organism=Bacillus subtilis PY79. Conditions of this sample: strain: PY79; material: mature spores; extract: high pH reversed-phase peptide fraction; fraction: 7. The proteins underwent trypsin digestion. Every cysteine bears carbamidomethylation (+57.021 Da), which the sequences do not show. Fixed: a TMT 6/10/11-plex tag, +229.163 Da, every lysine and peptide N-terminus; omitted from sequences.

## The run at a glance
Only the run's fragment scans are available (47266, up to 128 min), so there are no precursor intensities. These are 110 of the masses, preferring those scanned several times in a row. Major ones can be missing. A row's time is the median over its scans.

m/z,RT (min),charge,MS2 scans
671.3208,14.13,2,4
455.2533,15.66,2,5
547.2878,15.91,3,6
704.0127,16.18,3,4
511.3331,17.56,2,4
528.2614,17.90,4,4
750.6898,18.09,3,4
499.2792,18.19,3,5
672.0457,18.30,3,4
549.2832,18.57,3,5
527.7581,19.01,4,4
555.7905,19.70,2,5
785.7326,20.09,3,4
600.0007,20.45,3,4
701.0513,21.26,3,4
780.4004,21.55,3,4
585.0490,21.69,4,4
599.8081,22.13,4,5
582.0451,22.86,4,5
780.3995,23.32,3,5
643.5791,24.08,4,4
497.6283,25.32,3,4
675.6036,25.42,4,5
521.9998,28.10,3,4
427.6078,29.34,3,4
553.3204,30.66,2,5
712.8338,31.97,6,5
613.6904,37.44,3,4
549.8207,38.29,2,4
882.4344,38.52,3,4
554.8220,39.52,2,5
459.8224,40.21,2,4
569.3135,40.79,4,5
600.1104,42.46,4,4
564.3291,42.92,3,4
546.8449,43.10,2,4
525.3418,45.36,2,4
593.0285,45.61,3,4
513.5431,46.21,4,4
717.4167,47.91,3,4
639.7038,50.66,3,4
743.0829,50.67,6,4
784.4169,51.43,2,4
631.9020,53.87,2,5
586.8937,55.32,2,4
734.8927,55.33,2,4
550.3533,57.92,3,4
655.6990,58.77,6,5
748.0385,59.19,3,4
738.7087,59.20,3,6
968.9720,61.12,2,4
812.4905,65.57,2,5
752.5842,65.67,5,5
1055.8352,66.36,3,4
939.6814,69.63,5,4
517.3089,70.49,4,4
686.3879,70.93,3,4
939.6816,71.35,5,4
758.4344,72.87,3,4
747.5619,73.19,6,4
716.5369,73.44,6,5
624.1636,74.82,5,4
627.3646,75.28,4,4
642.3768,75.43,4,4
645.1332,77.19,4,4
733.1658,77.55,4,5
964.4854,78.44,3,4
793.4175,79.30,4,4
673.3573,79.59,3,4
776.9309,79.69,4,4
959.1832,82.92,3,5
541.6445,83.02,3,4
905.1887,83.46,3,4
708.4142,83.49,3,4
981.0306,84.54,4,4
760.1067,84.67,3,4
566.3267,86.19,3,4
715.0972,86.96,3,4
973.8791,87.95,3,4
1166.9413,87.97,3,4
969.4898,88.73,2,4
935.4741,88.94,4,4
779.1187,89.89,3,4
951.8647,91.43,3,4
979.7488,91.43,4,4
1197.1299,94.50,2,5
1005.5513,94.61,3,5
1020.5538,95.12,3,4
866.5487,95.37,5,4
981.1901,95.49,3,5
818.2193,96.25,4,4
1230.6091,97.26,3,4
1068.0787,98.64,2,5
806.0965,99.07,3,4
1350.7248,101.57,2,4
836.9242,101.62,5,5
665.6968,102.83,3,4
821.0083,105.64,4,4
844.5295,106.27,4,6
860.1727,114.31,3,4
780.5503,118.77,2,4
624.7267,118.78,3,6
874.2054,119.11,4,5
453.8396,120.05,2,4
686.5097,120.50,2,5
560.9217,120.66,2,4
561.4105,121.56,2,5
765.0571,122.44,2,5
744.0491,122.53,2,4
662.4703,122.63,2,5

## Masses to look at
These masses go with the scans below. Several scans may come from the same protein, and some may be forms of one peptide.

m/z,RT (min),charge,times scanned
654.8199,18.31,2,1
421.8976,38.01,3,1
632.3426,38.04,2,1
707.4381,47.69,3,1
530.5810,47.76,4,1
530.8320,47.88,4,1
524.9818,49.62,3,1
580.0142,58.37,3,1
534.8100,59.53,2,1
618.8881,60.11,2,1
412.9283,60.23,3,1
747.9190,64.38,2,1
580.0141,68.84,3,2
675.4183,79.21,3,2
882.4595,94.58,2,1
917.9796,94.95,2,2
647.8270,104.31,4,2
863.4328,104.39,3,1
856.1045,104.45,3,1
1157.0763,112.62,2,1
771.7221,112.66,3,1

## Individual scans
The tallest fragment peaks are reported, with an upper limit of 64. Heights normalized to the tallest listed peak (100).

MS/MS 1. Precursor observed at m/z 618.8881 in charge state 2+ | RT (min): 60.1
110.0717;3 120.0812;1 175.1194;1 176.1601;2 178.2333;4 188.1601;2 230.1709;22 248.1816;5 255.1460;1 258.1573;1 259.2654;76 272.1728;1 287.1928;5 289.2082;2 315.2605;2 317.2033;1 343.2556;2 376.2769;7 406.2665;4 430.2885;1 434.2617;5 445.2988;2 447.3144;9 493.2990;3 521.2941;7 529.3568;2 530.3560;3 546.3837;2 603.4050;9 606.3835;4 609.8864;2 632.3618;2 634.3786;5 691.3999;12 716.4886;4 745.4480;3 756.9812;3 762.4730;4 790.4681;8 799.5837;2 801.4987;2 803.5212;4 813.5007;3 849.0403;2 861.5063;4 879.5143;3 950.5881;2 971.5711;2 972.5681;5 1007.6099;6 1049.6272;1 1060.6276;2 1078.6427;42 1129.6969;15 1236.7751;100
Marked peaks: y1 376.28, y2 447.31, y3 546.38, y4 603.41, y5 716.49, y6 803.52, y7 950.59, b1 287.19, b2 434.26, b3 521.29, b4 634.38, b5 691.40, b6 790.47, b7 861.51, y2-NH3 430.29, y3-NH3 529.36, a2 406.27, a3 493.30, a4 606.38, a6 762.47, precursor-H2O²⁺ 609.89, precursor 1236.78, F immonium 120.08, tag ion 230.17
Potential peptides:
* GFSLGVAK	very high, 99%

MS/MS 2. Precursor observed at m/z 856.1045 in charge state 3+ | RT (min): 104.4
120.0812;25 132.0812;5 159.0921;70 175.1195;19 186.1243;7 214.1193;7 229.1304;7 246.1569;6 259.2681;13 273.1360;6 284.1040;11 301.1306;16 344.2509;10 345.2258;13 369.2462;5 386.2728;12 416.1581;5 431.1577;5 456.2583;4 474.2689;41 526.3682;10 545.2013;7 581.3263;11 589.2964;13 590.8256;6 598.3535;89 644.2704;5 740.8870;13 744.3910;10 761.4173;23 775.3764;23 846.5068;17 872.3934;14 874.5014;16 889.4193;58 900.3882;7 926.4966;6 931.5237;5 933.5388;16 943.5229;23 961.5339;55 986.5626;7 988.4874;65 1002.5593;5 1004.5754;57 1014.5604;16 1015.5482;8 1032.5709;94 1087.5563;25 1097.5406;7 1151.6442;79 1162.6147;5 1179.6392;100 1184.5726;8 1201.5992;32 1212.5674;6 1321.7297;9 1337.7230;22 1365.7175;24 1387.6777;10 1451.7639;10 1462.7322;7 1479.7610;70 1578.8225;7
Marked peaks: y1 175.12, y2 246.16, y3 345.23, y4 474.27, y5 589.30, y6 775.38, y7 889.42, y8 988.49, y9 1087.56, y10 1201.60, y11 1387.68, b1 386.27, b3 598.35, b4 761.42, b5 874.50, b6 961.53, b7 1032.57, b8 1179.64, b9 1365.72, b10 1479.76, b11 1578.82, y2-NH3 229.13, y4-H2O 456.26, y7-NH3 872.39, y10-NH3 1184.57, b3-NH3 581.33, b4-NH3 744.39, b6-H2O 943.52, b7-H2O 1014.56, b7-NH3 1015.55, b8-NH3 1162.61, b10-NH3 1462.73, a5 846.51, a6 933.54, a7 1004.58, a8 1151.64, a9 1337.72, a10 1451.76, int(NV-CO) 186.12, int(NV) 214.12, int(WN-CO) 273.14, int(WN) 301.13, int(NWD) 416.16, int(WDE) 431.16, int(NWDE) 545.20, F immonium 120.08, W immonium 159.09
Potential peptides:
* RPDYISAFWNVVNWDEVAR	very high, 99%

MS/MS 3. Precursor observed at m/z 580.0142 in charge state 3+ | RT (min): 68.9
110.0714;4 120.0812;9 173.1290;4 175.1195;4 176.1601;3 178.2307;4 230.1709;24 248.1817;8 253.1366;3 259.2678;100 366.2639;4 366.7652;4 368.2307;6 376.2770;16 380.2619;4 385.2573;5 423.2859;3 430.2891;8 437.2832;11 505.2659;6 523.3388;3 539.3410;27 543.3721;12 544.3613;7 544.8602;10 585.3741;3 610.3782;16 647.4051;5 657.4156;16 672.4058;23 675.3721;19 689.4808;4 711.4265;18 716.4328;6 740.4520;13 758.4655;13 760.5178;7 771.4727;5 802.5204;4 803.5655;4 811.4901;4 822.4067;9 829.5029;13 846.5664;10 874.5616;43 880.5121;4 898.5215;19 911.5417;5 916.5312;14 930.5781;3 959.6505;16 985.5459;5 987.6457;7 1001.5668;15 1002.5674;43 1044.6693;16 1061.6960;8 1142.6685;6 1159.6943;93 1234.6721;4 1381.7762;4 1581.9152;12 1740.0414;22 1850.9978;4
Marked peaks: none made
Potential peptides: no confident match

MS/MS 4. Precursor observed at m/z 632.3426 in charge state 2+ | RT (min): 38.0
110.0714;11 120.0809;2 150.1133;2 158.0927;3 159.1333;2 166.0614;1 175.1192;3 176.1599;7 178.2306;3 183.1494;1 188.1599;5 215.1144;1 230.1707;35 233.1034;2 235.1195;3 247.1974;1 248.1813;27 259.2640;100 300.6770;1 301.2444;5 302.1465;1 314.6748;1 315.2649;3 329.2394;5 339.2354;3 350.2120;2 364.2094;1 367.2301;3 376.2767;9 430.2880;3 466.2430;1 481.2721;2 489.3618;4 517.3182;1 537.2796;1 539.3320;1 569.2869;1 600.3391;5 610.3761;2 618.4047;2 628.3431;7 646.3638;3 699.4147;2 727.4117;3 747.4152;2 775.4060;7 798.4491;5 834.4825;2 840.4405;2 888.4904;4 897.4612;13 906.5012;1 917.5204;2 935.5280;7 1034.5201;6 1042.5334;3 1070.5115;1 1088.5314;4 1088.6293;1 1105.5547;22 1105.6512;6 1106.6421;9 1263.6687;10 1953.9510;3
Marked peaks: y1 175.12, y4 466.24, y5 537.28, y8 840.44, y9 897.46, b1 367.23, b3 481.27, b4 628.34, b5 727.41, b5²⁺ 364.21, b6 798.45, y1-NH3 158.09, y2-NH3 215.11, y3-NH3 302.15, a1 339.24, a5 699.41, H immonium 110.07, F immonium 120.08, tag ion 230.17
Potential peptides:
* HGGFVAFSGR	very high, 99%
Likely co-fragmented peptide: VTSEEIK [z=2] - y1 376.28, b2 430.29, y2 489.36, b3 517.32, y3 618.40, b4 646.36, b5 775.41, y5 834.48, b6 888.49, y6 935.53

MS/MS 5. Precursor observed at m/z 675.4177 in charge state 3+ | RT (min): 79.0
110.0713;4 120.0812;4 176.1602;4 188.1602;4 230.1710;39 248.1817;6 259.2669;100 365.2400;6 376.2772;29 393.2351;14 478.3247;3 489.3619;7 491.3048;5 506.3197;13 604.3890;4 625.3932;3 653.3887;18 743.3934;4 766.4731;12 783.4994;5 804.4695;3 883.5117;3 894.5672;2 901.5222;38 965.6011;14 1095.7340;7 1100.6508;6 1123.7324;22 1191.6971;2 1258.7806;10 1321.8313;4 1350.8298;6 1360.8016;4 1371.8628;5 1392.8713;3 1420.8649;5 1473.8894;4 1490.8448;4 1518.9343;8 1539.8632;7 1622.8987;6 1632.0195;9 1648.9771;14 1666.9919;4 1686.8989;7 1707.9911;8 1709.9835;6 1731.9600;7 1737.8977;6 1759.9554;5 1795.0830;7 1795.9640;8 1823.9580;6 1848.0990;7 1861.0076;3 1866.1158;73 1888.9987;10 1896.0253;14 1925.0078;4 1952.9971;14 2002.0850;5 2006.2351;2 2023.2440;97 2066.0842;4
Marked peaks: y1 376.28, y2 491.30, y3 604.39, y5 804.47, y6 901.52, y7 1258.78, y8 1371.86, y9 1518.93, y10 1632.02, b1 393.24, b2 506.32, b3 653.39, b4 766.47, b5 1123.73, b8 1420.86, b10 1648.98, y6-H2O 883.51, a1 365.24, a2 478.32, a3 625.39, a5 1095.73, a8 1392.87, F immonium 120.08, tag ion 230.17
Potential peptides:
* YLFIKPEALDK	very high, 99%

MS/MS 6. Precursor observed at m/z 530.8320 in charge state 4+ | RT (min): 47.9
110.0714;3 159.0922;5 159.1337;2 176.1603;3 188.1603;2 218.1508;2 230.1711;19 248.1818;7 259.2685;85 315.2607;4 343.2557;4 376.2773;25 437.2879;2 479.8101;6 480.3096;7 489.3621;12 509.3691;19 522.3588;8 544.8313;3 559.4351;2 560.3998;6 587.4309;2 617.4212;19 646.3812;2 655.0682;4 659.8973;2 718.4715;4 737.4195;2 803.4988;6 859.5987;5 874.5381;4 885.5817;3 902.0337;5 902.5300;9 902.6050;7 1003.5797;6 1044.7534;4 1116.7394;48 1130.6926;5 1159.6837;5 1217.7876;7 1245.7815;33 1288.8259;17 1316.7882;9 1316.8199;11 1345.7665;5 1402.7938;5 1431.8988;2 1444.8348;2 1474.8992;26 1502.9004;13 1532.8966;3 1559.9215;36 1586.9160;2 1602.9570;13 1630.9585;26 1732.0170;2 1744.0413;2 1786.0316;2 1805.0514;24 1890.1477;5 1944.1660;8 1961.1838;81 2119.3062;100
Marked peaks: y1 376.28, y2 489.36, y3 560.40, y4 617.42, y5 803.50, y6 874.54, y7 1003.58, y10 1532.90, b1 587.43, b4 1116.74, b5 1245.78, b6 1316.82, b7 1502.90, b8 1559.92, b9 1630.96, b10 1744.04, a1 559.44, a5 1217.79, a6 1288.83, a7 1474.90, a9 1602.96, precursor 2119.31, W immonium 159.09, tag ion 230.17
Potential peptides:
* KGKDEAWGAIK selected as M+1	very high, 99%

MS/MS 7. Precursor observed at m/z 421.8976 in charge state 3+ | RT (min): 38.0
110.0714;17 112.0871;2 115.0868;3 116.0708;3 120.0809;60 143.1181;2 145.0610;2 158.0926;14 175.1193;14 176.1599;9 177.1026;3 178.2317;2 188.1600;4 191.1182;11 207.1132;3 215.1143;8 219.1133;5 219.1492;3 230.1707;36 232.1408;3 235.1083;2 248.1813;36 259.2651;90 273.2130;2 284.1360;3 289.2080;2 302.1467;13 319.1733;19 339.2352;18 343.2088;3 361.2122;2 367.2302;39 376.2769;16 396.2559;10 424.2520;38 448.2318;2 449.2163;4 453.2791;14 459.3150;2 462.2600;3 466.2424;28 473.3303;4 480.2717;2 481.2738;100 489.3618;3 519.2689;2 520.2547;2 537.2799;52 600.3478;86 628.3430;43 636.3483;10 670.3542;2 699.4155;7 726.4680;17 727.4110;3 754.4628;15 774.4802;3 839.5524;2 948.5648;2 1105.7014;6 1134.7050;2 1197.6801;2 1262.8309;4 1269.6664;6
Same neutral mass as scan 4, in a different charge state and at about the same time. Recurring here: scan 4's b1, b3, b4, b5, y1, y4 and y5.
Marked peaks: y1 175.12, y2 232.14, y3 319.17, y4 466.24, y5 537.28, y6 636.35, b1 367.23, b2 424.25, b3 481.27, b4 628.34, b5 727.41, y1-NH3 158.09, y2-NH3 215.11, y3-NH3 302.15, y4-H2O 448.23, y4-NH3 449.22, y5-H2O 519.27, y5-NH3 520.25, a1 339.24, a2 396.26, a3 453.28, a4 600.35, a5 699.42, int(SG) 145.06, int(AF-CO) 191.12, int(FS-CO) 207.11, int(AF) 219.11, int(FS) 235.11, H immonium 110.07, R-NH3 immonium 112.09, F immonium 120.08, tag ion 230.17
Potential peptides:
* HGGFVAFSGR	very high, 99%

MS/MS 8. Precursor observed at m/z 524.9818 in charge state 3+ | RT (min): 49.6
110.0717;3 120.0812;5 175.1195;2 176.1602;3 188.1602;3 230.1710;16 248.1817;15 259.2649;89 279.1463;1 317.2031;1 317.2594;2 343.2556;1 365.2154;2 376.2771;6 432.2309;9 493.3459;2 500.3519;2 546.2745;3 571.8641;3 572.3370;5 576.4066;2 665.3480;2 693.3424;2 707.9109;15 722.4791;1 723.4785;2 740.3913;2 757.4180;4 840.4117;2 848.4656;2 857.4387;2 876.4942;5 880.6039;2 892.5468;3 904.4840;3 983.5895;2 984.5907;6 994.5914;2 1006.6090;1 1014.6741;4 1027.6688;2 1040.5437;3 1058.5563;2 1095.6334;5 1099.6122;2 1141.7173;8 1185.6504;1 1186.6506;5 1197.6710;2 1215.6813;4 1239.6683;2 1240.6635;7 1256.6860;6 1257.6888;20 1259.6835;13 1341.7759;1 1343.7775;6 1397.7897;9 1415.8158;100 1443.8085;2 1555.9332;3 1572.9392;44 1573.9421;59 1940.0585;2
Marked peaks: y1 376.28, y3 880.60, y4 1027.67, y5 1141.72, b1 317.20, b2 432.23, b3 546.27, b4 693.34, b5 840.41, b6 1197.67, a4 665.35, precursor 1572.94, F immonium 120.08, tag ion 230.17, precursor M+1 1573.94
Potential peptides:
* SDNFFKK	high, 90%

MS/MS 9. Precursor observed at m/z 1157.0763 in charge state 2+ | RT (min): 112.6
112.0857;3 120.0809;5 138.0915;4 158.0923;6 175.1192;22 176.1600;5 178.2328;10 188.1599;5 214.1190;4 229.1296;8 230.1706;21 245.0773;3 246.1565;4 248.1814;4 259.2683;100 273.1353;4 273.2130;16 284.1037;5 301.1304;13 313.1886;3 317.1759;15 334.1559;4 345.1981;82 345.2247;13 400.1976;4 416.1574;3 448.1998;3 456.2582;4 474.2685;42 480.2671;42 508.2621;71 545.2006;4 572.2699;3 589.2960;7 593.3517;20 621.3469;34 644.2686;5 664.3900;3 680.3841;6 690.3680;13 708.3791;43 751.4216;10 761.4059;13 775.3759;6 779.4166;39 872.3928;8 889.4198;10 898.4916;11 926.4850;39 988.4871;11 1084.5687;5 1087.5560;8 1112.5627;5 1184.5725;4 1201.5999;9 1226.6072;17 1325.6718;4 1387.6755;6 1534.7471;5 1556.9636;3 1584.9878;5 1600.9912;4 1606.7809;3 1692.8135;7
Compared with scan 2, the neutral mass is about 253.15 Da lighter. Shared peaks include that scan's y4, y5, y6, y7, y8, y9, y10 and y11. Moved by the same mass: that scan's b3 to 345.20 (b1 here), b4 to 508.26 (b2 here), b5 to 621.35 (b3 here), b6 to 708.38 (b4 here), b7 to 779.42 (b5 here).
Marked peaks: y1 175.12, y2 246.16, y3 345.22, y4 474.27, y5 589.30, y6 775.38, y7 889.42, y8 988.49, y9 1087.56, y10 1201.60, y11 1387.68, y12 1534.75, y14 1692.81, b1 345.20, b2 508.26, b3 621.35, b4 708.38, b5 779.42, b6 926.49, b7 1112.56, b8 1226.61, b9 1325.67, y1-NH3 158.09, y2-NH3 229.13, y4-H2O 456.26, y5-NH3 572.27, y7-NH3 872.39, y10-NH3 1184.57, b4-H2O 690.37, b5-H2O 761.41, a2 480.27, a3 593.35, a4 680.38, a5 751.42, a6 898.49, a7 1084.57, int(NV) 214.12, int(DE) 245.08, int(WN-CO) 273.14, int(WN) 301.13, int(NVV) 313.19, int(FW) 334.16, int(WNV) 400.20, int(NWD) 416.16, int(FWN) 448.20, int(NWDE) 545.20, R-NH3 immonium 112.09, F immonium 120.08, tag ion 230.17
Potential peptides:
* DYISAFWNVVNWDEVAR	very high, 99%

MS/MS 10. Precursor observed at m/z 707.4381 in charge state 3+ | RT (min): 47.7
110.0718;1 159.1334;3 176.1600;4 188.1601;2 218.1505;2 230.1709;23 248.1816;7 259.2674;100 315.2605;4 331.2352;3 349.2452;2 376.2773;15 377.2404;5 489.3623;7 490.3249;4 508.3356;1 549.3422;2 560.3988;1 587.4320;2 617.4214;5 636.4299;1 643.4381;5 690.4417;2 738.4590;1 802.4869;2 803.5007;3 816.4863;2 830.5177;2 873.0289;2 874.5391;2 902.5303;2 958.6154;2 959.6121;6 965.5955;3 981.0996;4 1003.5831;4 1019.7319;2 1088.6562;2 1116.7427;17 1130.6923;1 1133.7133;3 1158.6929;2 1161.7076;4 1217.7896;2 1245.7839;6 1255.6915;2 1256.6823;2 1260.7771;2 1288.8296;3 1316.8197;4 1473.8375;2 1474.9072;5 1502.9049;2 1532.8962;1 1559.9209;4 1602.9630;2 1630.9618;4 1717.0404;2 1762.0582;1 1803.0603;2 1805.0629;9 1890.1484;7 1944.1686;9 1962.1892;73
Marked peaks: y1 376.28, y2 489.36, y3 560.40, y4 617.42, y5 803.50, y6 874.54, y7 1003.58, y10 1532.90, b1 587.43, b4 1116.74, b5 1245.78, b6 1316.82, b7 1502.90, b8 1559.92, b9 1630.96, a5 1217.79, a6 1288.83, a7 1474.91, a9 1602.96, tag ion 230.17
Potential peptides:
* KGKDEAWGAIK selected as M+1	very high, 99%

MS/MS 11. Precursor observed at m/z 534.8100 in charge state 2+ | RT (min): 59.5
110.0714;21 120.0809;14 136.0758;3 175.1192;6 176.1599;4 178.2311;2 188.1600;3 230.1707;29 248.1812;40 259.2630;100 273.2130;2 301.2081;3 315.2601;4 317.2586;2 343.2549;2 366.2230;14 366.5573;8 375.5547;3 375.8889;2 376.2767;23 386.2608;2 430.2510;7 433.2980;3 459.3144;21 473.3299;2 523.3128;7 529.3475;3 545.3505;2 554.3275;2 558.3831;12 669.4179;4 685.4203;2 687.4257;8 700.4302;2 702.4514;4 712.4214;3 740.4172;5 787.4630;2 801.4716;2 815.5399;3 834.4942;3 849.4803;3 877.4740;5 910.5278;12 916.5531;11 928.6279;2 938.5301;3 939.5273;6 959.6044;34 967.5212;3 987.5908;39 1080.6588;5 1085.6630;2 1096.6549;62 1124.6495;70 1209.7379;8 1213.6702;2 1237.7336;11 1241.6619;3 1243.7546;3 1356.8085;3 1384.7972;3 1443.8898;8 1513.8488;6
Marked peaks: none made
Potential peptides: not identified

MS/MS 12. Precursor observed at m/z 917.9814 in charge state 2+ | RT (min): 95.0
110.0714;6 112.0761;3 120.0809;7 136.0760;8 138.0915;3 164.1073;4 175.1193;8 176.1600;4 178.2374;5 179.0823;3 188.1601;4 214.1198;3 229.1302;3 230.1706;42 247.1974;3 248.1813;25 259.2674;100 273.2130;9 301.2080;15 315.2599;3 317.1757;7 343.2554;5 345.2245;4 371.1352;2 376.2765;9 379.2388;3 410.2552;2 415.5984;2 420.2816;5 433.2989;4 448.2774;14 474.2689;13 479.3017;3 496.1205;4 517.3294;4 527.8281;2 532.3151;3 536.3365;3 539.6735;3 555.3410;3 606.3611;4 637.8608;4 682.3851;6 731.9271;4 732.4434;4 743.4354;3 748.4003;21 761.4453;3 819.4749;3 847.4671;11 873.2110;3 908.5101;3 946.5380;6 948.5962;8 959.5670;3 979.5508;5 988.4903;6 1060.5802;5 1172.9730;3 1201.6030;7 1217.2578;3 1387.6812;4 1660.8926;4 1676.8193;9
Relative to scan 9, this peptide measures about 478.19 Da lighter. Shared peaks include that scan's y1, y3, y4, y8, y10 and y11. Shifted by that mass: that scan's b8 to 748.40 (b4 here), b9 to 847.47 (b5 here).
Marked peaks: y1 175.12, y3 345.22, y4 474.27, y8 988.49, y10 1201.60, y11 1387.68, b1 301.21, b2 448.28, b4 748.40, b5 847.47, b6 946.54, b7 1060.58, y2-NH3 229.13, a1 273.21, a2 420.28, a3 606.36, a5 819.47, F immonium 120.08, tag ion 230.17
Potential peptides:
* AFWNVVNWDEVAR	high, 90%

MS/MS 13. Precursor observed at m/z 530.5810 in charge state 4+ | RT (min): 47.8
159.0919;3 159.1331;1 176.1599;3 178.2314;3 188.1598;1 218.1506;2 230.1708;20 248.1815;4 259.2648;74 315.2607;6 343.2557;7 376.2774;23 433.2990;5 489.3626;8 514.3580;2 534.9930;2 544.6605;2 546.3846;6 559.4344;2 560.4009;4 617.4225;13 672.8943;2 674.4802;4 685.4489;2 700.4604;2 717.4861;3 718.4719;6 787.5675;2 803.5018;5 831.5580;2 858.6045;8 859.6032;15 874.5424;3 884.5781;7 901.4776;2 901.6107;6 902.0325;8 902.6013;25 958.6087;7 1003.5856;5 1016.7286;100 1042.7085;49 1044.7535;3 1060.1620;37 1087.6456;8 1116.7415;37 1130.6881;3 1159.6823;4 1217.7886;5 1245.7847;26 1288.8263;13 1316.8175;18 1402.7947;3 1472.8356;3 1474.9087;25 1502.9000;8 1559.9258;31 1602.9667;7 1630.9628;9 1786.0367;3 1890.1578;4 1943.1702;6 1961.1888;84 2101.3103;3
Marked peaks: y1 376.28, y2 489.36, y3 560.40, y4 617.42, y5 803.50, y6 874.54, y7 1003.59, b4 1116.74, b5 1245.78, b6 1316.82, b7 1502.90, b8 1559.93, b9 1630.96, a1 559.43, a5 1217.79, a6 1288.83, a7 1474.91, a9 1602.97, precursor²⁺ 1060.16, W immonium 159.09, tag ion 230.17
Potential peptides:
* KGKDEAWGAIK	very high, 99%

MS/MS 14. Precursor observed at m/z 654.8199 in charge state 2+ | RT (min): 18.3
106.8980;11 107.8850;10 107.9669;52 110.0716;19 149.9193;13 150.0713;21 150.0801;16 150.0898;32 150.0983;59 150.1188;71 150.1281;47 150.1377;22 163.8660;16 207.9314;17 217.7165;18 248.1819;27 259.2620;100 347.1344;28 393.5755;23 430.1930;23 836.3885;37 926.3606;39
Marked peaks: none made
Potential peptides: no confident match

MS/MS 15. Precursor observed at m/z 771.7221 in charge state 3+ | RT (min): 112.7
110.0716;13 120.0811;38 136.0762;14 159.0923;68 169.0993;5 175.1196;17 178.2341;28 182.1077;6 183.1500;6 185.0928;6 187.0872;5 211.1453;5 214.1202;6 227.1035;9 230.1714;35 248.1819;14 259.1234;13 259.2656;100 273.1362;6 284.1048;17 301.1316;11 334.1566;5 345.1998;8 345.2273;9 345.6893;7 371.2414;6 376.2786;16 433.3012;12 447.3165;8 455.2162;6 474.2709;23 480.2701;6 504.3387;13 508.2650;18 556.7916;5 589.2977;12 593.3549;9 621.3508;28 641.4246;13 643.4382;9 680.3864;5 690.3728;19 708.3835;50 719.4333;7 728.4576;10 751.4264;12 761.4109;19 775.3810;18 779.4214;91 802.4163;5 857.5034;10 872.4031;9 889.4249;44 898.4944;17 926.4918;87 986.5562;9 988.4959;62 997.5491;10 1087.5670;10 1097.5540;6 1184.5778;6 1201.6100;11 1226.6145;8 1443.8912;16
The same neutral mass as scan 9, in a different charge state and at about the same time. Recurring here: scan 9's y3, y4, y5, y6, y7, y8, y9 and y10.
Marked peaks: y1 175.12, y3 345.23, y4 474.27, y5 589.30, y6 775.38, y7 889.42, y8 988.50, y9 1087.57, y10 1201.61, b1 345.20, b2 508.27, b3 621.35, b4 708.38, b5 779.42, b6 926.49, b8 1226.61, y7-NH3 872.40, y10-NH3 1184.58, b4-H2O 690.37, b5-H2O 761.41, a2 480.27, a3 593.35, a4 680.39, a5 751.43, a6 898.49, int(NV) 214.12, int(WN-CO) 273.14, int(WN) 301.13, int(FW) 334.16, F immonium 120.08, Y immonium 136.08, W immonium 159.09, tag ion 230.17
Potential peptides:
* DYISAFWNVVNWDEVAR	very high, 99%

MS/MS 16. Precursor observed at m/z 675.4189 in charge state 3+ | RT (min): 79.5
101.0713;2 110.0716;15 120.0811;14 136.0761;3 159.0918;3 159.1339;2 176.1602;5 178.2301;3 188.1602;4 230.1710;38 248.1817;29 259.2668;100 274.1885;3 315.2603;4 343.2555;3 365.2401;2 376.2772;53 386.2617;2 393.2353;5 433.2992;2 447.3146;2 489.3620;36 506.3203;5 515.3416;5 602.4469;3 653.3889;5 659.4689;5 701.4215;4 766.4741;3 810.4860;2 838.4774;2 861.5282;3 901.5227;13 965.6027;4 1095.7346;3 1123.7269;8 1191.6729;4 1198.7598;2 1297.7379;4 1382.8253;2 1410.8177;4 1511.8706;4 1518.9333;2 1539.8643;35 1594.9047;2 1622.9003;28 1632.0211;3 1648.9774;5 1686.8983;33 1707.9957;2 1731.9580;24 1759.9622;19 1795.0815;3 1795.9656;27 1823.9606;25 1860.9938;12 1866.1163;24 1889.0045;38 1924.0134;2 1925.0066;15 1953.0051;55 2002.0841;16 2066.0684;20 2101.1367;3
Same precursor as scan 5. Shared peaks include that scan's b3, b4, b5, b10, y1, y6, y9 and y10.
Marked peaks: y1 376.28, y6 901.52, y9 1518.93, y10 1632.02, b1 393.24, b2 506.32, b3 653.39, b4 766.47, b5 1123.73, b10 1648.98, a1 365.24, a5 1095.73, F immonium 120.08, Y immonium 136.08, tag ion 230.17
Potential peptides:
* YLFIKPEALDK	high, 90%
* YLFIKPEADLK	very low, 10%
These differ by one swap of neighbours.

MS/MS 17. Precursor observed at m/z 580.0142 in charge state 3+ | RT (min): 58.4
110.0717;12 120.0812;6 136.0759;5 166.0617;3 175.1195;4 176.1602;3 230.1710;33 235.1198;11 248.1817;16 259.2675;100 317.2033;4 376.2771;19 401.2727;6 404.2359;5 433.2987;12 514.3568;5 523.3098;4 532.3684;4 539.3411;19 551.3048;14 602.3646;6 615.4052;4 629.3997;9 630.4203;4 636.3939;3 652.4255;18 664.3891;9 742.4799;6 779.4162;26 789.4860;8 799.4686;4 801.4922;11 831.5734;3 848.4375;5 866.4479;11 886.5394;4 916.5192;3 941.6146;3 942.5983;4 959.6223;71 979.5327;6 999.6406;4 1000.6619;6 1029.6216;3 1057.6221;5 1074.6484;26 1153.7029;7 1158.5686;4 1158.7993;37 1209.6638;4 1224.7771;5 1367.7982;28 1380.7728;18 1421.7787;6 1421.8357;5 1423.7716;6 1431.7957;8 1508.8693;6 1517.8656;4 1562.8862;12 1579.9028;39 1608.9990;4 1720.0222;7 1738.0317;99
Marked peaks: y1 376.28, y6 959.62, y7 1074.65, y10 1421.84, b1 317.20, b2 404.24, b3 551.30, b4 664.39, b5 779.42, b6 866.45, b7 979.53, y3-NH3 629.40, y4-NH3 742.48, y6-H2O 941.61, y6-NH3 942.60, y7-NH3 1057.62, b6-H2O 848.44, a3 523.31, a4 636.39, precursor 1738.03, F immonium 120.08, tag ion 230.17
Potential peptides:
* SSFIN[Deamidated]SLINRK	very high, 99%

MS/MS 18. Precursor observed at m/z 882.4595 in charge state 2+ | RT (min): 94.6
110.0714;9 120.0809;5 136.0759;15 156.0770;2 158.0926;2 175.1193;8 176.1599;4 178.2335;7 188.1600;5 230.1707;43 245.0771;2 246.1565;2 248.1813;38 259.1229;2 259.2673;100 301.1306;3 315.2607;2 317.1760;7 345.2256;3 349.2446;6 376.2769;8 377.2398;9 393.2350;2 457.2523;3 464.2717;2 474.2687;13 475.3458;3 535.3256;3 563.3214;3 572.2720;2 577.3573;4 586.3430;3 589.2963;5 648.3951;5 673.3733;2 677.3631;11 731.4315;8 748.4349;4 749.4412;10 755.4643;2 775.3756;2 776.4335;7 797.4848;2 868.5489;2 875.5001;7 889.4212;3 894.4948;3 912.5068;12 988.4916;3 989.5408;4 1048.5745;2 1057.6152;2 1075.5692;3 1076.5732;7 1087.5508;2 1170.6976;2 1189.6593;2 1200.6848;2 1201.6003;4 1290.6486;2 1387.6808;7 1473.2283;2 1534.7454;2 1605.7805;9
Relative to scan 12, this peptide measures about 71.04 Da lighter. Recurring here: scan 12's y1, y3, y4, y8, y10 and y11. Shifted by that mass: that scan's b2 to 377.24 (b1 here), b4 to 677.36 (b3 here), b5 to 776.43 (b4 here), b6 to 875.50 (b5 here), b7 to 989.54 (b6 here).
Marked peaks: y1 175.12, y2 246.16, y3 345.23, y4 474.27, y5 589.30, y6 775.38, y7 889.42, y8 988.49, y9 1087.55, y10 1201.60, y11 1387.68, b1 377.24, b2 563.32, b3 677.36, b4 776.43, b5 875.50, b6 989.54, b8 1290.65, y1-NH3 158.09, y5-NH3 572.27, a1 349.24, a2 535.33, a4 748.43, F immonium 120.08, tag ion 230.17
Potential peptides:
* FWNVVNWDEVAR	very high, 99%

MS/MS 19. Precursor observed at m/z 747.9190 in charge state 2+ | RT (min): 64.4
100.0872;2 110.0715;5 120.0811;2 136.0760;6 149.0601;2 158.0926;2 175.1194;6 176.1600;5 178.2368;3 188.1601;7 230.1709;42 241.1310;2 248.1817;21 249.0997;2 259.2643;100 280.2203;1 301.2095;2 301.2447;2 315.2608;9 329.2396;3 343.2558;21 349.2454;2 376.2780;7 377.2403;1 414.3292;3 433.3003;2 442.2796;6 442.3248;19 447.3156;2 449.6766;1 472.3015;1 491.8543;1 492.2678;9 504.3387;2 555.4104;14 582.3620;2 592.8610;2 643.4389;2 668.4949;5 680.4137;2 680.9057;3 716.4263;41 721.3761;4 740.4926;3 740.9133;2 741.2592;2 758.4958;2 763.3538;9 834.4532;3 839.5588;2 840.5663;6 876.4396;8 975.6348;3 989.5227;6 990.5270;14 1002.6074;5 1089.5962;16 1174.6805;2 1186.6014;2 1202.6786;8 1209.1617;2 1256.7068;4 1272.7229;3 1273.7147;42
Marked peaks: y1 175.12, b1 343.26, b2 442.32, b3 555.41, b4 668.49, b7 839.56, y1-NH3 158.09, y8-CH4SO 763.35, y9-CH4SO 876.44, y10-CH4SO 989.52, a1 315.26, a2 414.33, Y immonium 136.08, tag ion 230.17
Potential peptides:
* LVLIGGGYGNM[Oxidation]R	moderate, 80%
* anything else	very low, 20%

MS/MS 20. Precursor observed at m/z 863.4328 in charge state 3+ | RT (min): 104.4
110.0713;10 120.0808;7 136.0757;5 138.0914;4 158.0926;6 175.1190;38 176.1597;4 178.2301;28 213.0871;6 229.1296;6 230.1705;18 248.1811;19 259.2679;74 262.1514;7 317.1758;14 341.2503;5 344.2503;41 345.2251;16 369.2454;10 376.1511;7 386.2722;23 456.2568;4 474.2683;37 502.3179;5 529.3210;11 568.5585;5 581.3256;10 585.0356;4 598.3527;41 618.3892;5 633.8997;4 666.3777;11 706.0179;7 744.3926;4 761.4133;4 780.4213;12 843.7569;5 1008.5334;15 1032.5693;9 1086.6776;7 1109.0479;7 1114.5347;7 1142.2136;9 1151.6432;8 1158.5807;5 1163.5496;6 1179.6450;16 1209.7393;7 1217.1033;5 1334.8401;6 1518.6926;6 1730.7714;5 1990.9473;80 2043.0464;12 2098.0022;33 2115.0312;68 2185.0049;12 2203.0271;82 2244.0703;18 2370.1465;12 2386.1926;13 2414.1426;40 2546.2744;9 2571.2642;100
Marked peaks: y1 175.12, y3 345.23, y4 474.27, y16 1990.95, y18 2203.03, b1 386.27, b3 598.35, b4 761.41, b7 1032.57, b8 1179.65, b15 2115.03, b16 2244.07, y1-NH3 158.09, y2-NH3 229.13, y4-H2O 456.26, y18-H2O 2185.00, b3-NH3 581.33, b4-NH3 744.39, b15-NH3 2098.00, a8 1151.64, int(PD) 213.09, int(PDY) 376.15, F immonium 120.08, Y immonium 136.08, tag ion 230.17
Potential peptides:
* RPDYISAFWNVVNWDEVAR and a sodium ion in place of a proton (+21.982 Da), position not fixed by the fragments	low, 40%
* anything else	low, 60%

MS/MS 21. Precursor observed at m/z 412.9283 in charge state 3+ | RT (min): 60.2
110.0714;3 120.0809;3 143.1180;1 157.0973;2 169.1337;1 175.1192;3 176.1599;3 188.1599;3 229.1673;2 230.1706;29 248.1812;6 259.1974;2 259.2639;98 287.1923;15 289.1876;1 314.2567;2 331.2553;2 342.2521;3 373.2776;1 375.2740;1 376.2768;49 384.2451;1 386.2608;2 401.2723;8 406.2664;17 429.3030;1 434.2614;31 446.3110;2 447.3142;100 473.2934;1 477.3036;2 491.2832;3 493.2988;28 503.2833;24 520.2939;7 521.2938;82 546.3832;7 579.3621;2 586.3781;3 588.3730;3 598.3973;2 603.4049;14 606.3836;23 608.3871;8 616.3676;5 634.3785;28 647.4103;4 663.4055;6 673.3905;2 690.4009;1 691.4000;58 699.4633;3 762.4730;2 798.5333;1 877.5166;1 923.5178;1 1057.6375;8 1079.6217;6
Same neutral mass as scan 1, at another charge and at about the same time. Shared peaks include that scan's b2, b3, b4, b5, y1, y2, y3 and y4.
Marked peaks: y1 376.28, y2 447.31, y3 546.38, y4 603.40, b1 287.19, b2 434.26, b3 521.29, b4 634.38, b5 691.40, y2-H2O 429.30, y4-NH3 586.38, y5-NH3 699.46, b3-H2O 503.28, b4-H2O 616.37, b5-H2O 673.39, a1 259.20, a2 406.27, a3 493.30, a4 606.38, a5 663.41, int(GV) 157.10, F immonium 120.08, tag ion 230.17
Potential peptides:
* GFSLGVAK	very high, 99%

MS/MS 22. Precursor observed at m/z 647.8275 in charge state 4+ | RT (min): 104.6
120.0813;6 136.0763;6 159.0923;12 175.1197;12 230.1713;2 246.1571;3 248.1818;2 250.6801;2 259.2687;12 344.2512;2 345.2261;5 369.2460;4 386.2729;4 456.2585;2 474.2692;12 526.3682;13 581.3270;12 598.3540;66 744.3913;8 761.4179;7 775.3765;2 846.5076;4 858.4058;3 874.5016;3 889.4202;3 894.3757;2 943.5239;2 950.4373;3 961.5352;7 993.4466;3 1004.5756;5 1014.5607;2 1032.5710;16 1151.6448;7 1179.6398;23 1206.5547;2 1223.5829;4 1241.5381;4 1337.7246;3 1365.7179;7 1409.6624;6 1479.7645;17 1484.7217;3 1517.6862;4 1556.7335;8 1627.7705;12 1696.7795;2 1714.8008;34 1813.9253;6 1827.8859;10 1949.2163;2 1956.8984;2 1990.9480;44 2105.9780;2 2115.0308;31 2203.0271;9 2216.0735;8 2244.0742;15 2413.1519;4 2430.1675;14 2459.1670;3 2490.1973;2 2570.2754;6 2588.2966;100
Marked peaks: none made
Potential peptides: unassigned

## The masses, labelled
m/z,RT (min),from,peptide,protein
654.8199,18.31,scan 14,unlabelled,-
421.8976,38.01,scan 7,HGGFVAFSGR,ykoX
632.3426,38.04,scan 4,HGGFVAFSGR,ykoX
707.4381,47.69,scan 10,KGKDEAWGAIK selected as M+1,engB
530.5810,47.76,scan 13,KGKDEAWGAIK,engB
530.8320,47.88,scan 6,KGKDEAWGAIK selected as M+1,engB
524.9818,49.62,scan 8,SDNFFKK,ykoX
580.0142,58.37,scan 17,SSFIN[Deamidated]SLINRK,engB
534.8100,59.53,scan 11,unlabelled,-
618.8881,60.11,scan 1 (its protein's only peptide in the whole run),GFSLGVAK,pdhI (rests on one peptide)
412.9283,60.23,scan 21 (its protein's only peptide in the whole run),GFSLGVAK,pdhI (rests on one peptide)
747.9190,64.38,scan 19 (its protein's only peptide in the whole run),LVLIGGGYGNM[Oxidation]R (uncertain),"yutJ, if the peptide is right (rests on one peptide)"
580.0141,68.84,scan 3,unlabelled,-
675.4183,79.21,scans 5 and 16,YLFIKPEALDK,ykoX
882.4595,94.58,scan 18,FWNVVNWDEVAR,sodA
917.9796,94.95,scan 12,AFWNVVNWDEVAR,sodA
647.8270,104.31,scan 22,unlabelled,-
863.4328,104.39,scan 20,"RPDYISAFWNVVNWDEVAR plus a sodium ion in place of a proton (+21.982 Da), site not determined (only a guess)","sodA, if the peptide is right"
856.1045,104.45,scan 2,RPDYISAFWNVVNWDEVAR,sodA
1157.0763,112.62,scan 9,DYISAFWNVVNWDEVAR,sodA
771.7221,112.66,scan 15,DYISAFWNVVNWDEVAR,sodA

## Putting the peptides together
- Scans 2, 9, 12, 15 and 18: 4 peptides of Superoxide dismutase [Mn] (sodA, P54375). These scans cover residues 178-196 of its 202 residues. Scan 20 may belong here too.
- Scans 4, 5, 7, 8 and 16: 3 peptides of Uncharacterized membrane protein YkoX (ykoX, O34908). These scans cover residues 97-124 of its 221 residues.
- Scans 6, 10, 13 and 17: 2 peptides of Probable GTP-binding protein EngB (engB, P38424). These scans cover residues 37-47 and 180-190 of its 195 residues.